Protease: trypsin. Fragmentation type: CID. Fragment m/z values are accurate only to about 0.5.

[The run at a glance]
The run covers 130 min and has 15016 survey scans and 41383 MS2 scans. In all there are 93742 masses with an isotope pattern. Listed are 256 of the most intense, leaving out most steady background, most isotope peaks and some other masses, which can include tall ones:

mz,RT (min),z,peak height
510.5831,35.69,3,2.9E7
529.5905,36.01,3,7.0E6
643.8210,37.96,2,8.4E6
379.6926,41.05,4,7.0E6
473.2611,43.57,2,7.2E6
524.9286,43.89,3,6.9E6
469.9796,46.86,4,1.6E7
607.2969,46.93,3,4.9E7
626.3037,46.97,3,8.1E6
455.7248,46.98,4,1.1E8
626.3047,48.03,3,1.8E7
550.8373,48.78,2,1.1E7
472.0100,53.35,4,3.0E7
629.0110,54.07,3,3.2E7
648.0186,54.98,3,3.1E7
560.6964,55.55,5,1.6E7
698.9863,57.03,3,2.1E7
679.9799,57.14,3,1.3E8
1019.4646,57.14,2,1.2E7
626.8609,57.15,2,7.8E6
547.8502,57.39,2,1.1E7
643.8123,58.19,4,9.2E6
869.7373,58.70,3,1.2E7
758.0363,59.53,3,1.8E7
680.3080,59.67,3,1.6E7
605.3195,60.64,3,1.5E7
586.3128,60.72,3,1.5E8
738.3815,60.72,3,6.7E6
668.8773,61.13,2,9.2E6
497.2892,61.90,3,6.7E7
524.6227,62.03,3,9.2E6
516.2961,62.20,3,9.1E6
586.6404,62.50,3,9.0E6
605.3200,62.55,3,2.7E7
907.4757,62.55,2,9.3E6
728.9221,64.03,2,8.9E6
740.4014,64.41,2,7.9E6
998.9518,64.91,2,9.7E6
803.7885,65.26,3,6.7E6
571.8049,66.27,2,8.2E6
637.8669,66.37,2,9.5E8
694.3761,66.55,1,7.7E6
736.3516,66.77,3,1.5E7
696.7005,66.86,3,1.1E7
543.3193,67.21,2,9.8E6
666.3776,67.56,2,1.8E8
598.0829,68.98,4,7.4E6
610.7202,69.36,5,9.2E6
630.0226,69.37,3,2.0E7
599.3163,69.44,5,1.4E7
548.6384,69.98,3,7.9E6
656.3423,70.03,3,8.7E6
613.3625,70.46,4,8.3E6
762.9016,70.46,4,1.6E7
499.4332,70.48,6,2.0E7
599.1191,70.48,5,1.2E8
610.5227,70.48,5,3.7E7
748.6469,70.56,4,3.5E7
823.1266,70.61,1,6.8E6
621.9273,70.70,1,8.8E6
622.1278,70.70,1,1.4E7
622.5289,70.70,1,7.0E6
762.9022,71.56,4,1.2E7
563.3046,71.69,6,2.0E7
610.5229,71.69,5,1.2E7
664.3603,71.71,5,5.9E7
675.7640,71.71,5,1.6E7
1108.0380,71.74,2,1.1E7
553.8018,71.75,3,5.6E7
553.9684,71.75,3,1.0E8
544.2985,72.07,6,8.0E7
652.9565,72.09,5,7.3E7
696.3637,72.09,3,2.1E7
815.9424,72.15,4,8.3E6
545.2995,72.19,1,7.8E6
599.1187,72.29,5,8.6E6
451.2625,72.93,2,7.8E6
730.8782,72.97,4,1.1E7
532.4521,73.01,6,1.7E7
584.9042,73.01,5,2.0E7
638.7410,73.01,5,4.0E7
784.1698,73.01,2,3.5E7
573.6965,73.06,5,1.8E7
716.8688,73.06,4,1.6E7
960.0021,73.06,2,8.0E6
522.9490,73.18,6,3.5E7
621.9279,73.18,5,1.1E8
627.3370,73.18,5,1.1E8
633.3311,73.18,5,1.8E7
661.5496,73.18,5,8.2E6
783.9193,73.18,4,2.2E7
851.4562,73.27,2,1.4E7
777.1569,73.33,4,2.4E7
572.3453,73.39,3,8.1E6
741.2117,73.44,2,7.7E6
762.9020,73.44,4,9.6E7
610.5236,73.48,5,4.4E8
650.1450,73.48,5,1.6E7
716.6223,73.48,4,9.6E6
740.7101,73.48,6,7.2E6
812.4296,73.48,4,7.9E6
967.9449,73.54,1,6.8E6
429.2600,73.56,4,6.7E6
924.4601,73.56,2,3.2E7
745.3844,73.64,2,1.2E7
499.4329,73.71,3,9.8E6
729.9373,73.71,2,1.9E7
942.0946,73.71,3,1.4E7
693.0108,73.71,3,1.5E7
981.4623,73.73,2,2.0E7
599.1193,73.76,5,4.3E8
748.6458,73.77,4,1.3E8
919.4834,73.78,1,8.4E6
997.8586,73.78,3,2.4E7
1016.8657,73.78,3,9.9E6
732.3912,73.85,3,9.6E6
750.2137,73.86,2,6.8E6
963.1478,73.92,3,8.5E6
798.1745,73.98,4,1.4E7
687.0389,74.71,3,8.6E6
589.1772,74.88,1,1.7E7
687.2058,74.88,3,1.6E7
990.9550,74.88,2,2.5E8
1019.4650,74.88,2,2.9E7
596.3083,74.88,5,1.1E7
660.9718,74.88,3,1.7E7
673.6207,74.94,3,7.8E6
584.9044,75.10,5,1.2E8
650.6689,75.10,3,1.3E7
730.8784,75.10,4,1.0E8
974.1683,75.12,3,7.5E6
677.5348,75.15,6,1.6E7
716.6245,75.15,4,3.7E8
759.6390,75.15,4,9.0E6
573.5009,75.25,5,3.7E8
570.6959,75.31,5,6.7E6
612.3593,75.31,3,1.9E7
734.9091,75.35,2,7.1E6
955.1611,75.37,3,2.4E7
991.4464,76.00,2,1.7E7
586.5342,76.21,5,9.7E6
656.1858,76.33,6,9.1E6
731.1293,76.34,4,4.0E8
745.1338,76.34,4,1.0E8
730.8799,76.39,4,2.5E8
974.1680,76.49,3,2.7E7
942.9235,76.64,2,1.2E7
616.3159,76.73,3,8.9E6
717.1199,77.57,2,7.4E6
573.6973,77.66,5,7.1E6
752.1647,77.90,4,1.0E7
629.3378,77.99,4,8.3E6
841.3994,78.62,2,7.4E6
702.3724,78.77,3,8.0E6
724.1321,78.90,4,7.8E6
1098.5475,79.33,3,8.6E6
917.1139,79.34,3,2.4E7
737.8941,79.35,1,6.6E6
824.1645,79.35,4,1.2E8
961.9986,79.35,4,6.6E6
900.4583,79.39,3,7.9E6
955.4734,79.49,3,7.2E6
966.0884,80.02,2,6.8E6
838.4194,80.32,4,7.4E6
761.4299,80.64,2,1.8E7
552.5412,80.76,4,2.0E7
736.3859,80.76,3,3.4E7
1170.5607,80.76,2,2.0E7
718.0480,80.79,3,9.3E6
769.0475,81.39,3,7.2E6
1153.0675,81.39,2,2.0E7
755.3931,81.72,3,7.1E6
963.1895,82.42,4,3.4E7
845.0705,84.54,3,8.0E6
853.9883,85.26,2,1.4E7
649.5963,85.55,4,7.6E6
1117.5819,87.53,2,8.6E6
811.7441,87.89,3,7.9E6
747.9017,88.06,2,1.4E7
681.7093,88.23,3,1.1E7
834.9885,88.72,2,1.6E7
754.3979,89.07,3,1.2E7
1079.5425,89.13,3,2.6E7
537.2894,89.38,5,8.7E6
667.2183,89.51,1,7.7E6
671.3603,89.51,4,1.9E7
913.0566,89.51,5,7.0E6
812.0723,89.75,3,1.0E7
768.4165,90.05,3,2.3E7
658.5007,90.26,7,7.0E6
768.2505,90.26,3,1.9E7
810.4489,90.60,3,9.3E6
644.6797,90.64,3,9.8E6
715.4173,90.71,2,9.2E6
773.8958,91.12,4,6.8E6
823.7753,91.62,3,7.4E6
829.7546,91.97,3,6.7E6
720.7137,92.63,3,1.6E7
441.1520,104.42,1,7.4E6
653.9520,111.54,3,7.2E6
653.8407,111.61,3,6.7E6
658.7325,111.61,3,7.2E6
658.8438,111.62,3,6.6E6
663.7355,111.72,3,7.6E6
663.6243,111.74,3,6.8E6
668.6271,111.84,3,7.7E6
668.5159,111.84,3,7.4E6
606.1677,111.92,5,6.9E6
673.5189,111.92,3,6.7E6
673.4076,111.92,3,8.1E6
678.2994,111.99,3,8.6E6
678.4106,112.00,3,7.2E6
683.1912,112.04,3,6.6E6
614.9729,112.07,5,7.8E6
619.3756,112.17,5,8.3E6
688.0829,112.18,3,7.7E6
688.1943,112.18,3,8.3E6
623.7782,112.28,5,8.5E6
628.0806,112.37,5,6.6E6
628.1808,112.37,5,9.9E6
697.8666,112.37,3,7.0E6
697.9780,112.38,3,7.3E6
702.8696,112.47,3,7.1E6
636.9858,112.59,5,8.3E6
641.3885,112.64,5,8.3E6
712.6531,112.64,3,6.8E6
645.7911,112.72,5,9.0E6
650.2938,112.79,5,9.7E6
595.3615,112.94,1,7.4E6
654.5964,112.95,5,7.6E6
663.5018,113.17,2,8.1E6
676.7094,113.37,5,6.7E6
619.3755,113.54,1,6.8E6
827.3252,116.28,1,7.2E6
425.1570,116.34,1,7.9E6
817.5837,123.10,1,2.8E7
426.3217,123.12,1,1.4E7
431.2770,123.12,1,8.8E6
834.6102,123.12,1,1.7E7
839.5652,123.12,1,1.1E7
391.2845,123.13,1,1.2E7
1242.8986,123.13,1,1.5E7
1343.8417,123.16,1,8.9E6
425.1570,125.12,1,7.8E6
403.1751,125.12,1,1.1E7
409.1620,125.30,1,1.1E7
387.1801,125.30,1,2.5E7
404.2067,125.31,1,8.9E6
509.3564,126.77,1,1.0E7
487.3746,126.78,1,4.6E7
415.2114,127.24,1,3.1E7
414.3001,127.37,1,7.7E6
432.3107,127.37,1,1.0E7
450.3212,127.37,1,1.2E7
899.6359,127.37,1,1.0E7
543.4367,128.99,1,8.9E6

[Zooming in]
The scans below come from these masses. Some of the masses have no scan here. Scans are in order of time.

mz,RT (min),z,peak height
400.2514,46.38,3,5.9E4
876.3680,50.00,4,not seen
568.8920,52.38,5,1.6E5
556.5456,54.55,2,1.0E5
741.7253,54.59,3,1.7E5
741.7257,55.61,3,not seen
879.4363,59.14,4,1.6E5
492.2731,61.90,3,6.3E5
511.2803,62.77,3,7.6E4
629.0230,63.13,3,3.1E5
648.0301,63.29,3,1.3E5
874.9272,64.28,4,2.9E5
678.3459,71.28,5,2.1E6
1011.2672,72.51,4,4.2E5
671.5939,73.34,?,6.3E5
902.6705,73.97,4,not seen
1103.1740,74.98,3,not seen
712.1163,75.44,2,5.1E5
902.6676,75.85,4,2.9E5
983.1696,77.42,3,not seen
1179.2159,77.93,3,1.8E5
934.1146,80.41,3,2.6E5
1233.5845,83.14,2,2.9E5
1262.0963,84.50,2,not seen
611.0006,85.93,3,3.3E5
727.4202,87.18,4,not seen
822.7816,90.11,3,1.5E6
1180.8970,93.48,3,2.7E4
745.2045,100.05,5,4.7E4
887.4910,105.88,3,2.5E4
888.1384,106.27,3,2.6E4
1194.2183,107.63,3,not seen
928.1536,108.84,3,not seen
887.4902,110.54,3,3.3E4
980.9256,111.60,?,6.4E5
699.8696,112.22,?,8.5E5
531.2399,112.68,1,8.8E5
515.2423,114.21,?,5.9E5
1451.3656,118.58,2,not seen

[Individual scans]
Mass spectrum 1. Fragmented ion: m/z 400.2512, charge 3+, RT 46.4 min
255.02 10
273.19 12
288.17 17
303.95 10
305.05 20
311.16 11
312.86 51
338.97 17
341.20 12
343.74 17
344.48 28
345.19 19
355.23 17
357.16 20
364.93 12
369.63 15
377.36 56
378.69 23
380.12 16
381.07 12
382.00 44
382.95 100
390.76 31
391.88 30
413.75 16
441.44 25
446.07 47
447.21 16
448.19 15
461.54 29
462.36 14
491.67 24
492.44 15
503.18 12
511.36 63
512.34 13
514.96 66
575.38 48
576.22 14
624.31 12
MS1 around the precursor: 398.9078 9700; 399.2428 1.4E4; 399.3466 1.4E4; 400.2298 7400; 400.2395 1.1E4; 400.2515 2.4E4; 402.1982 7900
Best match: no peptide assigned

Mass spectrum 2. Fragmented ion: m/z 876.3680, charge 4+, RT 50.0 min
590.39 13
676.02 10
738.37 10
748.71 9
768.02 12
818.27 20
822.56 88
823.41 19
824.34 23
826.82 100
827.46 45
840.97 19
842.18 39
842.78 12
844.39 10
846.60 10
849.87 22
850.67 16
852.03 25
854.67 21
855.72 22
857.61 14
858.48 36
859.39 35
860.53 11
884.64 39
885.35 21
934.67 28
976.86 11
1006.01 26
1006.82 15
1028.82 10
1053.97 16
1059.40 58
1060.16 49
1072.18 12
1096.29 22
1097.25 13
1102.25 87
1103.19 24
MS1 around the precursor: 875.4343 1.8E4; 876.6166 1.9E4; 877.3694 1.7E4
Best match: VVQC(cam)SQRPC(cam)EDSC(cam)QPGFSYVLHEGEC(cam)C(cam)GR via the M+1 peak, 55%
Fragment assignments: 738.37: y6; 884.64: y15²⁺; 1028.82: y17²⁺; 1072.18: y18²⁺; 849.87: y21³⁺; 1006.01: y25³⁺; 1059.40: y26³⁺; 858.48: b7

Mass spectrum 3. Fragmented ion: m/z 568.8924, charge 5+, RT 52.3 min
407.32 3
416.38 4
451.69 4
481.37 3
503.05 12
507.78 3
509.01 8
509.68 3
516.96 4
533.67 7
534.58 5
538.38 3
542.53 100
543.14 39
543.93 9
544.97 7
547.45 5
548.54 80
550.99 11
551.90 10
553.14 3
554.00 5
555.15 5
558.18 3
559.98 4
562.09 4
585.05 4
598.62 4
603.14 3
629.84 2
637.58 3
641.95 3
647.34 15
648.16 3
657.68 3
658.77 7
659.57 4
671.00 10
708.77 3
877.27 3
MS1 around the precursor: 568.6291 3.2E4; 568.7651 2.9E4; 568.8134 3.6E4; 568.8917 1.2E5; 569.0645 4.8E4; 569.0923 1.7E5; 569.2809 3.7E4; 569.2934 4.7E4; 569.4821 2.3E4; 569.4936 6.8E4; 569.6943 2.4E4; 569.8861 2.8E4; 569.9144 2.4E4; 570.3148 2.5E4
Best match: (cam)-LHHVSSLAWLDEHTLVTTSHDASVK, 15%; LHH(cam)VSSLAWLDEHTLVTTSHDASVK, 10%; LH(cam)HVSSLAWLDEHTLVTTSHDASVK, 10%
Fragment assignments under the best match: 629.84: y12²⁺; 509.01: y14³⁺; 647.34: y17³⁺; 671.00: y18³⁺; 503.05: y14-H2O³⁺

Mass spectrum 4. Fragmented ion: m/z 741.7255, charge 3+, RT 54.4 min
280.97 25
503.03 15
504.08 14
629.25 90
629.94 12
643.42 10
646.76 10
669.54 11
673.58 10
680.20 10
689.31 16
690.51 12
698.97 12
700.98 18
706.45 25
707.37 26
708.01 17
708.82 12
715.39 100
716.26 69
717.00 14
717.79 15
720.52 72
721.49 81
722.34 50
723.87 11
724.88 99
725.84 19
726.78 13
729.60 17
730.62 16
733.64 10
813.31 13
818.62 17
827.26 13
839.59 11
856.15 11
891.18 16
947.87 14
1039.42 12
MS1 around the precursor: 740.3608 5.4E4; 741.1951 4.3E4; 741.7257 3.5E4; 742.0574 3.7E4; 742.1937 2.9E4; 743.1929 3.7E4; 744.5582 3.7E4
Best match: LSEIAELKDQLVAGEH(cam)SQAK, 10%; LSEIAELKD(cam)QLVAGEHSQAK, 5%; LSEIAE(cam)LKDQLVAGEHSQAK, 5%; (cam)-LSEIAELKDQLVAGEHSQAK, 5%
Fragment assignments under the best match: 813.31: y7; 891.18: y16²⁺; 947.87: y17²⁺; 643.42: b6; 1039.42: b19²⁺

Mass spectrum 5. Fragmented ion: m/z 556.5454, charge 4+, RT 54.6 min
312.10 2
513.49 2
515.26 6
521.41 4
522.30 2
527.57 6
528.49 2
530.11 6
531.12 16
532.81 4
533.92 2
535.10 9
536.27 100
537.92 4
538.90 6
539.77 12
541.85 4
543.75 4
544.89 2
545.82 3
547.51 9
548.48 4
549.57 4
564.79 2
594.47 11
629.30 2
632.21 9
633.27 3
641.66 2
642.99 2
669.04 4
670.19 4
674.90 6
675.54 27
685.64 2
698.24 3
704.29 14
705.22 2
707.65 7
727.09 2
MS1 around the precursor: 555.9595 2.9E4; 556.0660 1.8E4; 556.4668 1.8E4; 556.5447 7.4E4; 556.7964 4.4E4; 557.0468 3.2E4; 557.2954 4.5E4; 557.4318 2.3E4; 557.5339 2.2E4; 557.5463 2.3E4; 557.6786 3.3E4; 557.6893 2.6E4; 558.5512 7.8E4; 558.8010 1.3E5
Best match: no peptide assigned

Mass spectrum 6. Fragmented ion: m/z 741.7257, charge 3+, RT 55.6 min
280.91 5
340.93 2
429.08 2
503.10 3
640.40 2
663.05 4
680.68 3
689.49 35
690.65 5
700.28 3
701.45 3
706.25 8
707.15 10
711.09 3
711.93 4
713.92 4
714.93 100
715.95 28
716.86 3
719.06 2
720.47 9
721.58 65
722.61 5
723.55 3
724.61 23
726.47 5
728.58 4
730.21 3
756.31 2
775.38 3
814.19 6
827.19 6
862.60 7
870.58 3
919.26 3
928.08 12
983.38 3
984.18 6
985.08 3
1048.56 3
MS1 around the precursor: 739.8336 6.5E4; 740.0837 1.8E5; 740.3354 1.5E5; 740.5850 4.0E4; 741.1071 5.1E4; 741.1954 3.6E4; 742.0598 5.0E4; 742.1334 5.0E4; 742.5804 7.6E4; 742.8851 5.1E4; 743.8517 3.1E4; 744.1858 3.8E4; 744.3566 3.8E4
Best match: (cam)-LSEIAELKDQLVAGEHSQAK, 35%
Fragment assignments: 756.31: y7; 862.60: y16²⁺; 919.26: y17²⁺; 700.28: b6

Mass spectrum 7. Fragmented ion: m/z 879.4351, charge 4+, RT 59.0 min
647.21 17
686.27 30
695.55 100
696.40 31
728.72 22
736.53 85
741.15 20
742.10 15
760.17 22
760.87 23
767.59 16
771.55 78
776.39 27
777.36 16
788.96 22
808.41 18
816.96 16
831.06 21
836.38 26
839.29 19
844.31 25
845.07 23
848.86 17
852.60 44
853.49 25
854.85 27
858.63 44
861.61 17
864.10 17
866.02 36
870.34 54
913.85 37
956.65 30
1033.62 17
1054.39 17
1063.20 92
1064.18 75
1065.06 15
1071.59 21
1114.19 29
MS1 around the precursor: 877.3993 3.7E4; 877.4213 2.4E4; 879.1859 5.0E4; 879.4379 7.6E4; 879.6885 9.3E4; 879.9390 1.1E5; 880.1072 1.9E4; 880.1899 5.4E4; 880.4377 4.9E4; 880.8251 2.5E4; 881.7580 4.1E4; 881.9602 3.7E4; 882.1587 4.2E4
Best match: EGLNSVIKPTQYKPVPDEEPNSTDVEETLER via the M+1 peak, 30%; EGLN(deam)SVIKPTQYKPVPDEEPNSTDVEETLER, 10%; EGLNSVIKPTQYKPVPDEEPN(deam)STDVEETLER, 10%
Fragment assignments under the best match: 647.21: y5; 776.39: y6; 1063.20: b19²⁺; 913.85: b25³⁺; 956.65: b26³⁺; 777.36: y6 M+1

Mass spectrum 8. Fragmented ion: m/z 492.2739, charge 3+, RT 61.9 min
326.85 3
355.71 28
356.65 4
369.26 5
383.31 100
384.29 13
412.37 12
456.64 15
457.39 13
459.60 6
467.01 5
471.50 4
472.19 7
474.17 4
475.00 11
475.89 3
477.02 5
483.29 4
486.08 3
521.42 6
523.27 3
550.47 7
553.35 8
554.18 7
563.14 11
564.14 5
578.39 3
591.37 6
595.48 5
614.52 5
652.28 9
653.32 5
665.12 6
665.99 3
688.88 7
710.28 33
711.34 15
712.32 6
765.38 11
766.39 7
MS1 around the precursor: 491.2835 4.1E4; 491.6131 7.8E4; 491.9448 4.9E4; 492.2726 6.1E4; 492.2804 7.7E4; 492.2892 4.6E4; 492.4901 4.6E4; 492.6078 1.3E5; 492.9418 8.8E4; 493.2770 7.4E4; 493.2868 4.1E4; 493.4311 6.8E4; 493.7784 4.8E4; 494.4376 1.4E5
Best match: IRVEPGLFEWTK, 98%
Fragment assignments: 563.14: y4; 710.28: y5; 355.71: y5²⁺; 412.37: y6²⁺; 369.26: b3; 652.28: b6; 765.38: b7; 383.31: b7²⁺; 456.64: b8²⁺; 564.14: y4 M+1; 653.32: b6 M+1; 711.34: y5 M+1

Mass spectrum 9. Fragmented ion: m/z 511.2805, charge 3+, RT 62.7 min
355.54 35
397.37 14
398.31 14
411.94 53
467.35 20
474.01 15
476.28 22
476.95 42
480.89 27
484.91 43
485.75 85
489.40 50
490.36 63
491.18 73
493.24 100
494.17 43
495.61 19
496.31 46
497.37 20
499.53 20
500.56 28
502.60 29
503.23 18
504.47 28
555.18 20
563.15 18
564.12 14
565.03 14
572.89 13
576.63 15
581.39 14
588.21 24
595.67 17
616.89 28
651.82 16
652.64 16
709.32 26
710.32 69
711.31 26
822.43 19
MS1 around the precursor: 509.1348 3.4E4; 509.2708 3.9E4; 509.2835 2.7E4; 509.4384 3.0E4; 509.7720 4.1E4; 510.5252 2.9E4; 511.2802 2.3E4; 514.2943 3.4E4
Best match: (cam)-IRVEPGLFEWTK, 25%; IRVE(cam)PGLFEWTK, 5%
Fragment assignments under the best match: 563.15: y4; 710.32: y5; 489.40: y8²⁺; 555.18: b4; 709.32: b6; 822.43: b7; 411.94: b7²⁺; 485.75: b8²⁺; 355.54: b6²⁺ or y5²⁺; 711.31: y5 M+1

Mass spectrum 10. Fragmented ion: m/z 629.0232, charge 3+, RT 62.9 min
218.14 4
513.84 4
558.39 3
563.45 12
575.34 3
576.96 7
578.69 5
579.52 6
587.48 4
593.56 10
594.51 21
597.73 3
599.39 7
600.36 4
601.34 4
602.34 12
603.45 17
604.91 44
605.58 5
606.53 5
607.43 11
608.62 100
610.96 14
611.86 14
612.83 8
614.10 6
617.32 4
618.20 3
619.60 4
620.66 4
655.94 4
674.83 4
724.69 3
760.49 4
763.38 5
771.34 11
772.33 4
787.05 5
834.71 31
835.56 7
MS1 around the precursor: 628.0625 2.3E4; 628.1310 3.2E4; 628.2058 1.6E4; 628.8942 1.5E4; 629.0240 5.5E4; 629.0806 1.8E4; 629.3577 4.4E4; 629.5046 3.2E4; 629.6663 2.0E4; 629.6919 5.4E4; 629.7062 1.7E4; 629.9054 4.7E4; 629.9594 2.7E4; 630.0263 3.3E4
Best match: GSRVEIEAIAVQGPFIKA, 90%
Fragment assignments: 218.14: y2; 575.34: y5; 760.49: y7; 771.34: b7; 563.45: b11²⁺; 655.94: b13²⁺; 834.71: b16²⁺; 593.56: b17-H2O³⁺; 772.33: b7 M+1

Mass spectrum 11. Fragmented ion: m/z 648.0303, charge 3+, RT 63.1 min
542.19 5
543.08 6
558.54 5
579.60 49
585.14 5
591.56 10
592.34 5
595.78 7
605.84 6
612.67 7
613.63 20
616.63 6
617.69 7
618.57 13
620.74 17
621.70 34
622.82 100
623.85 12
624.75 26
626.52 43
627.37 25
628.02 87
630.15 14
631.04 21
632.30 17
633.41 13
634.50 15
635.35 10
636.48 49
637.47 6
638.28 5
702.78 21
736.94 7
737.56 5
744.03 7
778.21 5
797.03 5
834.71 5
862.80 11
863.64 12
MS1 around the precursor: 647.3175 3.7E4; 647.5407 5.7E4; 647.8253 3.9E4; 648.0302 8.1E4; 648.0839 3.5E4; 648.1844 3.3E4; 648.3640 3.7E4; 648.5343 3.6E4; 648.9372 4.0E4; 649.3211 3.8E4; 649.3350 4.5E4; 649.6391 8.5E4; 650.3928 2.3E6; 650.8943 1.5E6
Best match: none found

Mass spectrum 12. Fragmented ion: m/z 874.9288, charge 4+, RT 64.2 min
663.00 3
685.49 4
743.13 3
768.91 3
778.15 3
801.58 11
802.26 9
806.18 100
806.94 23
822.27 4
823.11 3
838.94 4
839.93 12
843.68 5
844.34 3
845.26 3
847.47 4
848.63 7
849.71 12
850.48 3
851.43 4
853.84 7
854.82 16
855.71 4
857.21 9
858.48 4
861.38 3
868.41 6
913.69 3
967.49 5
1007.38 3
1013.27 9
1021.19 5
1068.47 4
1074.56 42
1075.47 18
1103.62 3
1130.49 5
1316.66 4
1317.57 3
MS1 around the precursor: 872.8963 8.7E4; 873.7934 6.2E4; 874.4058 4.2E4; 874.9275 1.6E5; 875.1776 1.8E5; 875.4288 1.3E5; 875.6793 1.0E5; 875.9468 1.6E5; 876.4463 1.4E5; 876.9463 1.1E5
Best match: YLPSPAKPDPNLYNTLDLN(deam)GGKGGPGDEDDPLR, 30%
Fragment assignments: 857.21: y17²⁺; 913.69: y18²⁺; 1021.19: y20²⁺; 1074.56: y31³⁺; 1013.27: y9 or y29³⁺

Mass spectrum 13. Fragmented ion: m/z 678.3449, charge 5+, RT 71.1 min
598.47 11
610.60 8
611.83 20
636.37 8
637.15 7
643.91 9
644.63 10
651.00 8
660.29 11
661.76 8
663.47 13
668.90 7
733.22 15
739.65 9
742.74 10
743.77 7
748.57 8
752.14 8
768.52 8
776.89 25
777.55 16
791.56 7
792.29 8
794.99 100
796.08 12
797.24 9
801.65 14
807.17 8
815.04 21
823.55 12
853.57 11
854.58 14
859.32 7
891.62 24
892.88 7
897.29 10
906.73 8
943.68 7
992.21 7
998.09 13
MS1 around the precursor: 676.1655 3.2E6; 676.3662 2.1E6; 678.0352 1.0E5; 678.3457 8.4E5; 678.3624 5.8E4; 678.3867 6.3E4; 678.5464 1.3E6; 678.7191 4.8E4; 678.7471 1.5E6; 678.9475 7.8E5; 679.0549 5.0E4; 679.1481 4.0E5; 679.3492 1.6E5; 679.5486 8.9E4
Best match: unassigned

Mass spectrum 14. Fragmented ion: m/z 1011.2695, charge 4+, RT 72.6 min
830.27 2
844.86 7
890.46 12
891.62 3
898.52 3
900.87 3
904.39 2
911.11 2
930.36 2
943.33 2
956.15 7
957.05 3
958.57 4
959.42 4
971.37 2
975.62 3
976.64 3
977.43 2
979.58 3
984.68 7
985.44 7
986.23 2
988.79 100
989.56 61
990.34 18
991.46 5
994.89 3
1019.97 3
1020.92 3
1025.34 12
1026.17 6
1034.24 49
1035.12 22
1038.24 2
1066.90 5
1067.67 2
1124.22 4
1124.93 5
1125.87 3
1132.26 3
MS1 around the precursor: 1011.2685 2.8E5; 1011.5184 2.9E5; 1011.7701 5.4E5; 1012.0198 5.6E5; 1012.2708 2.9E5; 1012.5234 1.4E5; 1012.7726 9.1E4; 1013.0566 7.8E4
Best match: FVPREEGPYEVEVTYDGVPVPGSPFPLE(cam)AVAPTKPSK, 20%; FVPREEGPYEVEVTYDGVPVPGSPFPLEAVAPTK(cam)PSK, 10%
Fragment assignments under the best match: 890.46: y17²⁺; 988.79: y19²⁺; 1034.24: b18²⁺; 1025.34: b18-H2O²⁺ or b18-NH3²⁺

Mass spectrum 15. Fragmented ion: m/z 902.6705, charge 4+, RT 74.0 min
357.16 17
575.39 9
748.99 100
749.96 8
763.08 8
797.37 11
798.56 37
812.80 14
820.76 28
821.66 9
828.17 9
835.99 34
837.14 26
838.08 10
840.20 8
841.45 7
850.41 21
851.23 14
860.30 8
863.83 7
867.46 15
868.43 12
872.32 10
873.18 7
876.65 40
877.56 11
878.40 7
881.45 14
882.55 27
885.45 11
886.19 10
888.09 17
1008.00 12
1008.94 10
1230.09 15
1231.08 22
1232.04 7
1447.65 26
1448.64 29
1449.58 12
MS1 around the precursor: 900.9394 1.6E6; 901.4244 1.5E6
Best match: FRC(cam)PEALFQPSFLGM(ox)ESC(cam)GIH(cam)ETTFNSIMK, 20%; FRC(cam)PEALFQPSFLGM(ox)E(cam)SC(cam)GIHETTFNSIMK, 5%; FRC(cam)PEALFQPSFLGM(ox)ESC(cam)GIHE(cam)TTFNSIMK, 5%
Fragment assignments under the best match: 840.20: y7; 841.45: y14²⁺; 1230.09: y21²⁺; 820.76: y21³⁺; 797.37: b13²⁺; 575.39: b9²⁺ or y5-NH3

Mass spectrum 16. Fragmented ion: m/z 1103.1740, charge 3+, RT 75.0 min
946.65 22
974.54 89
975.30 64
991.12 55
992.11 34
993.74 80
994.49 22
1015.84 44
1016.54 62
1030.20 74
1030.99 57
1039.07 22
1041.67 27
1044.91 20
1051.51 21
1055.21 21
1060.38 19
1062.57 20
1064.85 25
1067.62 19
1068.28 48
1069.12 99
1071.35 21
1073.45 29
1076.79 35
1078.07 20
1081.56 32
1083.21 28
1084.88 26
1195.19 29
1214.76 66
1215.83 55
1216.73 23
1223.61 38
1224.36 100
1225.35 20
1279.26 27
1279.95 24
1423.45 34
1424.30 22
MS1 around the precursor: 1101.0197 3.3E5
Best match: GGAFEGTLQGPFGHGYGEGAGEGIDDAEWVVAR via the M+1 peak, 30%
Fragment assignments: 1060.38: y9; 1044.91: y20²⁺; 1073.45: y21²⁺; 1195.19: y23²⁺; 1223.61: y24²⁺; 1423.45: y28²⁺; 974.54: b21²⁺; 1039.07: b22²⁺; 1067.62: b23²⁺

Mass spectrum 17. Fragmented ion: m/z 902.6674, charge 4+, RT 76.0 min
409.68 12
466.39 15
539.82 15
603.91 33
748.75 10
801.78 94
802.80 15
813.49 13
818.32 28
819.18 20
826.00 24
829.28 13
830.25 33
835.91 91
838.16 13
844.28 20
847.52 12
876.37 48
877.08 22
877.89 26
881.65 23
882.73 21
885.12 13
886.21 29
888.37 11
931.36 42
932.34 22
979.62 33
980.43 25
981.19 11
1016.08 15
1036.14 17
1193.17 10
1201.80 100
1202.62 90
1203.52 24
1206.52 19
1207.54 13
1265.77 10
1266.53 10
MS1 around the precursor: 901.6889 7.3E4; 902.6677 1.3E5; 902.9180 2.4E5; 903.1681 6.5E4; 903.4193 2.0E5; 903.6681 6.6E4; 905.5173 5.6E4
Best match: (cam)-FRC(cam)PEALFQPSFLGMESC(cam)GIHETTFNSIM(ox)K, 20%; (cam)-FRC(cam)PEALFQPSFLGM(ox)ESC(cam)GIHETTFNSIMK, 15%
Fragment assignments under the best match: 979.62: y17²⁺; 1036.14: y18²⁺; 1201.80: y21²⁺; 801.78: y21³⁺; 1265.77: y22²⁺; 844.28: y22³⁺; 818.32: b6; 409.68: b6²⁺; 931.36: b7; 466.39: b7²⁺; 539.82: b8²⁺; 1206.52: b9; 603.91: b9²⁺; 826.00: b13²⁺; 1193.17: b20²⁺; 876.37: y15-H2O²⁺; 932.34: b7 M+1; 1207.54: b9 M+1

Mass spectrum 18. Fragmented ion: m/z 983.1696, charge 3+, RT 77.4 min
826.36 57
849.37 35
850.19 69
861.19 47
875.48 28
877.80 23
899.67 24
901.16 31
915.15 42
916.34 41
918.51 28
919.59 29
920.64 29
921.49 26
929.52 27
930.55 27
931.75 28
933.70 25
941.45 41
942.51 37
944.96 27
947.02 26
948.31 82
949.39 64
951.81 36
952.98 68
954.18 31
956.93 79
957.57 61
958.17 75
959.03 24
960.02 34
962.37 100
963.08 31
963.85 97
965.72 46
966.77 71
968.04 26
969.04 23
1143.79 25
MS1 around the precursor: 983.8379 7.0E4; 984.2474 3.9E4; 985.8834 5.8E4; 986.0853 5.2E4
Best match: (cam)-LVSDINRAWESLEEAEYQRELALR, 30%
Fragment assignments: 918.51: y15²⁺; 826.36: y20³⁺ or b20³⁺

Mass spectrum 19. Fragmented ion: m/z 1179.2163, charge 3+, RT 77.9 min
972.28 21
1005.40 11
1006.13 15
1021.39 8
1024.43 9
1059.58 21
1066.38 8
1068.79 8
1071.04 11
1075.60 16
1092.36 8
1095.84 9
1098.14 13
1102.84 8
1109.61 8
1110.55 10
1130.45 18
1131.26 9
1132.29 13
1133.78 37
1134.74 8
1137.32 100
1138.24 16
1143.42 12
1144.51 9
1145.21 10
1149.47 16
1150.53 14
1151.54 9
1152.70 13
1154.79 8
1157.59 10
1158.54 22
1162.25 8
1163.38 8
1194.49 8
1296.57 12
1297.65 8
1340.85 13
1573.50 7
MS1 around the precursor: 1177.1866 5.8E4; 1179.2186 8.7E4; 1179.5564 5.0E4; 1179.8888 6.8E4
Best match: FRC(cam)PEALFQPSFLGMESC(cam)GIHETTFNSIMK via the M+1 peak, 25%
Fragment assignments: 1145.21: y20²⁺; 1021.39: b8; 1149.47: b9; 1150.53: b9 M+1

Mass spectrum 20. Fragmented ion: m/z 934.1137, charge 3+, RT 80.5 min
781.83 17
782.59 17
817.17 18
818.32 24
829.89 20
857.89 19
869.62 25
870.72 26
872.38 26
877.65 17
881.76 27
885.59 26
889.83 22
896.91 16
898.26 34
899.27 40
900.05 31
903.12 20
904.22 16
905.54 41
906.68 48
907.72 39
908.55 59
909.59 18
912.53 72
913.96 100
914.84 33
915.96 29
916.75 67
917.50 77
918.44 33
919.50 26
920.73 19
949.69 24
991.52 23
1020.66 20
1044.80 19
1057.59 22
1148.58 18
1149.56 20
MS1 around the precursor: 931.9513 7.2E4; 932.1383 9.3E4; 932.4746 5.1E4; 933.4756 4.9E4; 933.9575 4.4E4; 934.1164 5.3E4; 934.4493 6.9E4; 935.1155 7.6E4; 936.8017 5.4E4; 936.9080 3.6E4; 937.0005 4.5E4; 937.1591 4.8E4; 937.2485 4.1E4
Best match: none found

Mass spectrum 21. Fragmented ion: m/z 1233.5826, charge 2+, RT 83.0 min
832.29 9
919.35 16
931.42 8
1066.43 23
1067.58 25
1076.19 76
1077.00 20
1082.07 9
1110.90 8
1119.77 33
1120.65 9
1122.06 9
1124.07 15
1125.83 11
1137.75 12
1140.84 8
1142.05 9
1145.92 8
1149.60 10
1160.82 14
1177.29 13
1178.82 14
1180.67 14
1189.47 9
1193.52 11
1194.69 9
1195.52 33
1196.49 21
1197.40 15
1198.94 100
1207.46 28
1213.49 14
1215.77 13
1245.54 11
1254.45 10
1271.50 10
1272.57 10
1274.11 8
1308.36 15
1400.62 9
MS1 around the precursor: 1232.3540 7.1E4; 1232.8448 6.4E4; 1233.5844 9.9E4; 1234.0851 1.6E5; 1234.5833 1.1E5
Best match: DLSPQDQFNLIEFSGEANQWK, 90%
Fragment assignments: 832.29: y7; 919.35: y8; 1066.43: y9; 1195.52: y10; 1076.19: y18²⁺; 1119.77: y19²⁺; 931.42: b8; 1271.50: b11; 1400.62: b12; 1196.49: y10 M+1; 1272.57: b11 M+1

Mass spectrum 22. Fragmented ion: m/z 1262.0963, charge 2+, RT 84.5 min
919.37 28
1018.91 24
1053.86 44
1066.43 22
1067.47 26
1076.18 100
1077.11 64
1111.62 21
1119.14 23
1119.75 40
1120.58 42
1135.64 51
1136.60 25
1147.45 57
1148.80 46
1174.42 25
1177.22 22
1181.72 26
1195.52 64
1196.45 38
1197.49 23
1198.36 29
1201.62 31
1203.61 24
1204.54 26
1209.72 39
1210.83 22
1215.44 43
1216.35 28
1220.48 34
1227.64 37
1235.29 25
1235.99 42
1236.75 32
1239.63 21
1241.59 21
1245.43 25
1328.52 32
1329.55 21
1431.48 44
Best match: (cam)-DLSPQDQFNLIEFSGEANQWK, 35%
Fragment assignments: 919.37: y8; 1066.43: y9; 1195.52: y10; 1076.18: y18²⁺; 1119.75: y19²⁺; 1215.44: b10; 1328.52: b11; 1198.36: b10-NH3; 1196.45: y10 M+1; 1216.35: b10 M+1; 1329.55: b11 M+1

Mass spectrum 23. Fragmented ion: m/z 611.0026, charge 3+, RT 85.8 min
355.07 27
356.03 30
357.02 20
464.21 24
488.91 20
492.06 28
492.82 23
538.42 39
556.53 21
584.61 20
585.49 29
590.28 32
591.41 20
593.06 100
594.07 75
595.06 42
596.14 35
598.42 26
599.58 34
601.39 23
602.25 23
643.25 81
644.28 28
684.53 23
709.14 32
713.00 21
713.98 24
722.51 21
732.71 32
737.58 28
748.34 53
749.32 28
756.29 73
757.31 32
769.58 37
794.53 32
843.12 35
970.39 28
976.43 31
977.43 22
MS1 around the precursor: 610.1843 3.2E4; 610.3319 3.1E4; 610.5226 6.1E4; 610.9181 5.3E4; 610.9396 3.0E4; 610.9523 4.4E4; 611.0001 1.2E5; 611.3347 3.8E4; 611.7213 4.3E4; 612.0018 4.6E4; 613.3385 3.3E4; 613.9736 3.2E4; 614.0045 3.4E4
Best match: (cam)-RNDSIIVDIFHGLFK, 65%; RND(cam)SIIVDIFHGLFK, 5%
Fragment assignments under the best match: 464.21: y4; 601.39: y5; 748.34: y6; 976.43: y8; 488.91: y8²⁺; 538.42: y9²⁺; 643.25: b5; 756.29: b6; 970.39: b8; 684.53: b11²⁺; 713.00: b12²⁺; 769.58: b13²⁺; 843.12: b14²⁺; 644.28: b5 M+1; 749.32: y6 M+1; 757.31: b6 M+1; 977.43: y8 M+1

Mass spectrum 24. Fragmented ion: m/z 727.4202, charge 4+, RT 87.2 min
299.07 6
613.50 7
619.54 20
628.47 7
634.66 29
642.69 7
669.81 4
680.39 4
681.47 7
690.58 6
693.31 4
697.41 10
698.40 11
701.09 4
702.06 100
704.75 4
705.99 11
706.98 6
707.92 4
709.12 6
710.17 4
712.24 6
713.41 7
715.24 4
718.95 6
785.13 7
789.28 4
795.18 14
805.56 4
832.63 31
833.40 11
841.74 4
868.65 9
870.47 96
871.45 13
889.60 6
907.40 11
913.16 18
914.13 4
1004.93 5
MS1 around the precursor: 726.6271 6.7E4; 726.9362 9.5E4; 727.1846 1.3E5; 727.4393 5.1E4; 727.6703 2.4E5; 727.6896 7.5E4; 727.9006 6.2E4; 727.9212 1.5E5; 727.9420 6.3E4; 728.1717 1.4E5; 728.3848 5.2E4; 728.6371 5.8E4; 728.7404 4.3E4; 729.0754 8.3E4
Best match: unidentified

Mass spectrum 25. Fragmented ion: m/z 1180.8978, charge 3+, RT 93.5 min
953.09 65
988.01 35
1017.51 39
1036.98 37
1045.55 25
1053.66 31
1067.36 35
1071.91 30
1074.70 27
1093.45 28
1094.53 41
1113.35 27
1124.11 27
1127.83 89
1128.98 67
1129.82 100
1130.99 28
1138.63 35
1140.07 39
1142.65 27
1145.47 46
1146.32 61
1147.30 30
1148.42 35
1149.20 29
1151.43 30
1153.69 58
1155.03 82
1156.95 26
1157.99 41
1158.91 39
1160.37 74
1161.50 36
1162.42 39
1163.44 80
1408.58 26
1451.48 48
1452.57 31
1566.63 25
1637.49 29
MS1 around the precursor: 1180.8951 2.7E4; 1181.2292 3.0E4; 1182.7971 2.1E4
Best match: SGAIDTQQHEEVIVEGPLADPGDLEADIESFMK, 90%
Fragment assignments: 1451.48: y13; 1566.63: y14; 1637.49: y15; 953.09: y18²⁺; 1017.51: y19²⁺; 1071.91: y29³⁺; 1408.58: b13; 988.01: b19²⁺; 1045.55: b20²⁺; 1094.53: b21²⁺; 1067.36: b10 or y20²⁺; 1452.57: y13 M+1

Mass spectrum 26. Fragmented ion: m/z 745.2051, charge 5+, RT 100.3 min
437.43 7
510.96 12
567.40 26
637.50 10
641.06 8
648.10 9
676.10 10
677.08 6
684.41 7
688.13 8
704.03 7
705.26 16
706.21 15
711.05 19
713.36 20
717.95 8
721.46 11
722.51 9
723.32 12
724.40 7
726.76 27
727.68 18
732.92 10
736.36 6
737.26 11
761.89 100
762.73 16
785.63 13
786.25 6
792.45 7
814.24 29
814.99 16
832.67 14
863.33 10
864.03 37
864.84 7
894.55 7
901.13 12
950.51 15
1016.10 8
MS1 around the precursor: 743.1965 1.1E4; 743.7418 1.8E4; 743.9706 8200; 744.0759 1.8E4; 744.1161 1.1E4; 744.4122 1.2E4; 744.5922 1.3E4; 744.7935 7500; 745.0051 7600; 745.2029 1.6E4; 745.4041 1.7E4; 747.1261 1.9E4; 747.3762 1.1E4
Best match: LQQHGIPVFIFSAGIGDVLEEVIRQAGVYHSNVK via the M+1 peak, 85%
Fragment assignments: 705.26: y19³⁺; 761.89: y21³⁺; 785.63: y22³⁺; 950.51: y26³⁺; 437.43: b8²⁺; 510.96: b9²⁺; 641.06: b11²⁺; 684.41: b12²⁺; 567.40: b10²⁺ or y5-NH3

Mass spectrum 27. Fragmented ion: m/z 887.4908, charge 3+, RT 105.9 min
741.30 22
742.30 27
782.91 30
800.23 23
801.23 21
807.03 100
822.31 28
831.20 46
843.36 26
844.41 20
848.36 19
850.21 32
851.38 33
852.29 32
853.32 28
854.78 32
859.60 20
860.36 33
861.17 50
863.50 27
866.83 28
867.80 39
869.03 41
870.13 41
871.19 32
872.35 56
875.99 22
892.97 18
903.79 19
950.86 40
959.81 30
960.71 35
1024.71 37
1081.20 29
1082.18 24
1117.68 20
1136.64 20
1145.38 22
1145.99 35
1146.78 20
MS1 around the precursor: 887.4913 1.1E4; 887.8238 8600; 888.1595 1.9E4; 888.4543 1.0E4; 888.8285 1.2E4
Best match: IEKELETVC(cam)NDVLALLD(cam)KFLIK, 15%; IEKELETVC(cam)NDVLALLDK(cam)FLIK, 10%; IEKELETVC(cam)ND(cam)VLALLDKFLIK, 10%
Fragment assignments under the best match: 1117.68: y9; 860.36: y14²⁺; 1024.71: y17²⁺; 1081.20: y18²⁺; 1145.99: y19²⁺; 807.03: y20³⁺; 742.30: b6; 843.36: b7

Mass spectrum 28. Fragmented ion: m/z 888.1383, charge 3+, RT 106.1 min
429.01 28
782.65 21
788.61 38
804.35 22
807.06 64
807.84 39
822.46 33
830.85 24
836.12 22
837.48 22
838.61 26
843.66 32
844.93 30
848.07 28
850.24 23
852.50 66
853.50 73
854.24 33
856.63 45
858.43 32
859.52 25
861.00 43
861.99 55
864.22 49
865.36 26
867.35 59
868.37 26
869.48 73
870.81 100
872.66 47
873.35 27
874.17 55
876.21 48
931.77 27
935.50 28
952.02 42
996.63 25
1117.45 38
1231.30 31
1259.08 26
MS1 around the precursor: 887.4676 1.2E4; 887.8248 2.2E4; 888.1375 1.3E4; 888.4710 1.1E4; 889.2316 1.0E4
Best match: IEKELEAVC(cam)QDVLSLLD(cam)NYLIK, 30%; (cam)-IEKELEAVC(cam)QDVLSLLDNYLIK, 5%
Fragment assignments under the best match: 822.46: y6; 935.50: y7; 876.21: y14²⁺; 864.22: b15²⁺; 1259.08: b21²⁺; 804.35: y6-H2O

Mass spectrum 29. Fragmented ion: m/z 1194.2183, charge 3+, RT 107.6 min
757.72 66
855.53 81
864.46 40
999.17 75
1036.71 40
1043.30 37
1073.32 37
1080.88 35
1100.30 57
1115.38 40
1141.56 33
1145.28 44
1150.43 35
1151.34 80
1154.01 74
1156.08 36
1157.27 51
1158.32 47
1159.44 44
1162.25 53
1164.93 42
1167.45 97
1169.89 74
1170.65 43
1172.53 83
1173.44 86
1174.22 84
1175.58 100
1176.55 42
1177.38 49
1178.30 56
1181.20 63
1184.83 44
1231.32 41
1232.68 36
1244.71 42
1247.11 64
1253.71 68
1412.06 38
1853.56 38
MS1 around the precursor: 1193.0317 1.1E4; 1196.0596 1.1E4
Best match: no confident match

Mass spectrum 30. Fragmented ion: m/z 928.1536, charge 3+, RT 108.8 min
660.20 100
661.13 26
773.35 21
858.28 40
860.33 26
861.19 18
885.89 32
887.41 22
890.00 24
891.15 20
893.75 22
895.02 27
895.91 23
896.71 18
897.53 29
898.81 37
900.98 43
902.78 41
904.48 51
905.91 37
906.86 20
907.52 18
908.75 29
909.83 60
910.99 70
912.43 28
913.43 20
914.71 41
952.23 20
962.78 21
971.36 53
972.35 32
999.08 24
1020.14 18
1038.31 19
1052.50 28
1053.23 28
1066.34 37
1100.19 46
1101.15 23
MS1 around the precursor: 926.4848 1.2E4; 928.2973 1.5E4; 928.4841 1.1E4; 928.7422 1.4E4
Best match: LC(cam)GLEATLIPVLSFEFMSLPSLSEK via the M+1 peak, 60%
Fragment assignments: 660.20: y6; 773.35: y7; 860.33: y8; 905.91: y16²⁺; 962.78: y17²⁺; 858.28: b8; 971.36: b9; 661.13: y6 M+1; 861.19: y8 M+1; 972.35: b9 M+1

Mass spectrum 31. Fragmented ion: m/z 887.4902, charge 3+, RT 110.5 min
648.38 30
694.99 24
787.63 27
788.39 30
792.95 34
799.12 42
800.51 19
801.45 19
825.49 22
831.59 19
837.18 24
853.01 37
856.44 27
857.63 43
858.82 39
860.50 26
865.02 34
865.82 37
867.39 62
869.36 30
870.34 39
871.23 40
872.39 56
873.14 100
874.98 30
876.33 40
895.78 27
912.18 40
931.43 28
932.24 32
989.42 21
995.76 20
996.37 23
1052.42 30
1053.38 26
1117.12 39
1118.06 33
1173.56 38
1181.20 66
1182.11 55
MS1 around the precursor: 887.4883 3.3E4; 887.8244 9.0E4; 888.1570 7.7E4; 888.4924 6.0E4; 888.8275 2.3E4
Best match: (cam)-IEKELETVC(cam)NDVLALLDKFLIK, 65%; IE(cam)KELETVC(cam)NDVLALLDKFLIK, 5%
Fragment assignments under the best match: 648.38: y5; 876.33: y7; 989.42: y8; 1173.56: y10; 831.59: y14²⁺; 931.43: y16²⁺; 996.37: y17²⁺; 1052.42: y18²⁺; 1117.12: y19²⁺; 1181.20: y20²⁺; 787.63: y20³⁺; 799.12: b6

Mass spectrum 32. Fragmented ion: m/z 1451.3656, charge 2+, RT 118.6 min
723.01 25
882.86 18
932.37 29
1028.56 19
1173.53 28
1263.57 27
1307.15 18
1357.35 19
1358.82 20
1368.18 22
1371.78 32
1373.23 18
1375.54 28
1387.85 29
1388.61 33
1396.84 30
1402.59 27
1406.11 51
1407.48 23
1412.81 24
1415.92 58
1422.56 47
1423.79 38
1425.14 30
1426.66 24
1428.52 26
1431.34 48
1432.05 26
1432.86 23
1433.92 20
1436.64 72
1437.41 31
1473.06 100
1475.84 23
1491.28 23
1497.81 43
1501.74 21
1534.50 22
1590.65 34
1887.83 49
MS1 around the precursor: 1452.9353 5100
Best match: unidentified

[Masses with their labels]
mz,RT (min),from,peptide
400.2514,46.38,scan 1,not assigned
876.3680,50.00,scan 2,VVQC(cam)SQRPC(cam)EDSC(cam)QPGFSYVLHEGEC(cam)C(cam)GR via the M+1 peak (uncertain)
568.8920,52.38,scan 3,(cam)-LHHVSSLAWLDEHTLVTTSHDASVK (only a guess)
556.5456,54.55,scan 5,not assigned
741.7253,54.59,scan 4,LSEIAELKDQLVAGEH(cam)SQAK (only a guess)
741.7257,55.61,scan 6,(cam)-LSEIAELKDQLVAGEHSQAK (only a guess)
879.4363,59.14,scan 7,EGLNSVIKPTQYKPVPDEEPNSTDVEETLER via the M+1 peak (only a guess)
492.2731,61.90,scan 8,IRVEPGLFEWTK
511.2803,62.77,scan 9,(cam)-IRVEPGLFEWTK (only a guess)
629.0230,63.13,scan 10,GSRVEIEAIAVQGPFIKA
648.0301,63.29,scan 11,not assigned
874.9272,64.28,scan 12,YLPSPAKPDPNLYNTLDLN(deam)GGKGGPGDEDDPLR (only a guess)
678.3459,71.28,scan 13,not assigned
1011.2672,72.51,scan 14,FVPREEGPYEVEVTYDGVPVPGSPFPLE(cam)AVAPTKPSK (only a guess)
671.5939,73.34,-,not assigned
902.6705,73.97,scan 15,FRC(cam)PEALFQPSFLGM(ox)ESC(cam)GIH(cam)ETTFNSIMK (only a guess)
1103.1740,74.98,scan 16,GGAFEGTLQGPFGHGYGEGAGEGIDDAEWVVAR via the M+1 peak (only a guess)
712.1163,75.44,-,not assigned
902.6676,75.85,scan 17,(cam)-FRC(cam)PEALFQPSFLGMESC(cam)GIHETTFNSIM(ox)K (only a guess)
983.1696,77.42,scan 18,(cam)-LVSDINRAWESLEEAEYQRELALR (only a guess)
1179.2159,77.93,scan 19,FRC(cam)PEALFQPSFLGMESC(cam)GIHETTFNSIMK via the M+1 peak (only a guess)
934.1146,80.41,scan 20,not assigned
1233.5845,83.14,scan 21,DLSPQDQFNLIEFSGEANQWK
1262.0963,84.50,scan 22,(cam)-DLSPQDQFNLIEFSGEANQWK (only a guess)
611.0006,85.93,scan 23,(cam)-RNDSIIVDIFHGLFK (uncertain)
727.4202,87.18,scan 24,not assigned
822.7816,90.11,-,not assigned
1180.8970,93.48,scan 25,SGAIDTQQHEEVIVEGPLADPGDLEADIESFMK
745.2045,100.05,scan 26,LQQHGIPVFIFSAGIGDVLEEVIRQAGVYHSNVK via the M+1 peak
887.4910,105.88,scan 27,IEKELETVC(cam)NDVLALLD(cam)KFLIK (only a guess)
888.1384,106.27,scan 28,IEKELEAVC(cam)QDVLSLLD(cam)NYLIK (only a guess)
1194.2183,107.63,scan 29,not assigned
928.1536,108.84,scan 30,LC(cam)GLEATLIPVLSFEFMSLPSLSEK via the M+1 peak (uncertain)
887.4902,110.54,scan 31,(cam)-IEKELETVC(cam)NDVLALLDKFLIK (uncertain)
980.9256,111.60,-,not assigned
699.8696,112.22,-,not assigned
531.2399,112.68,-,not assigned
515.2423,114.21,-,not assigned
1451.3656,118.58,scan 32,not assigned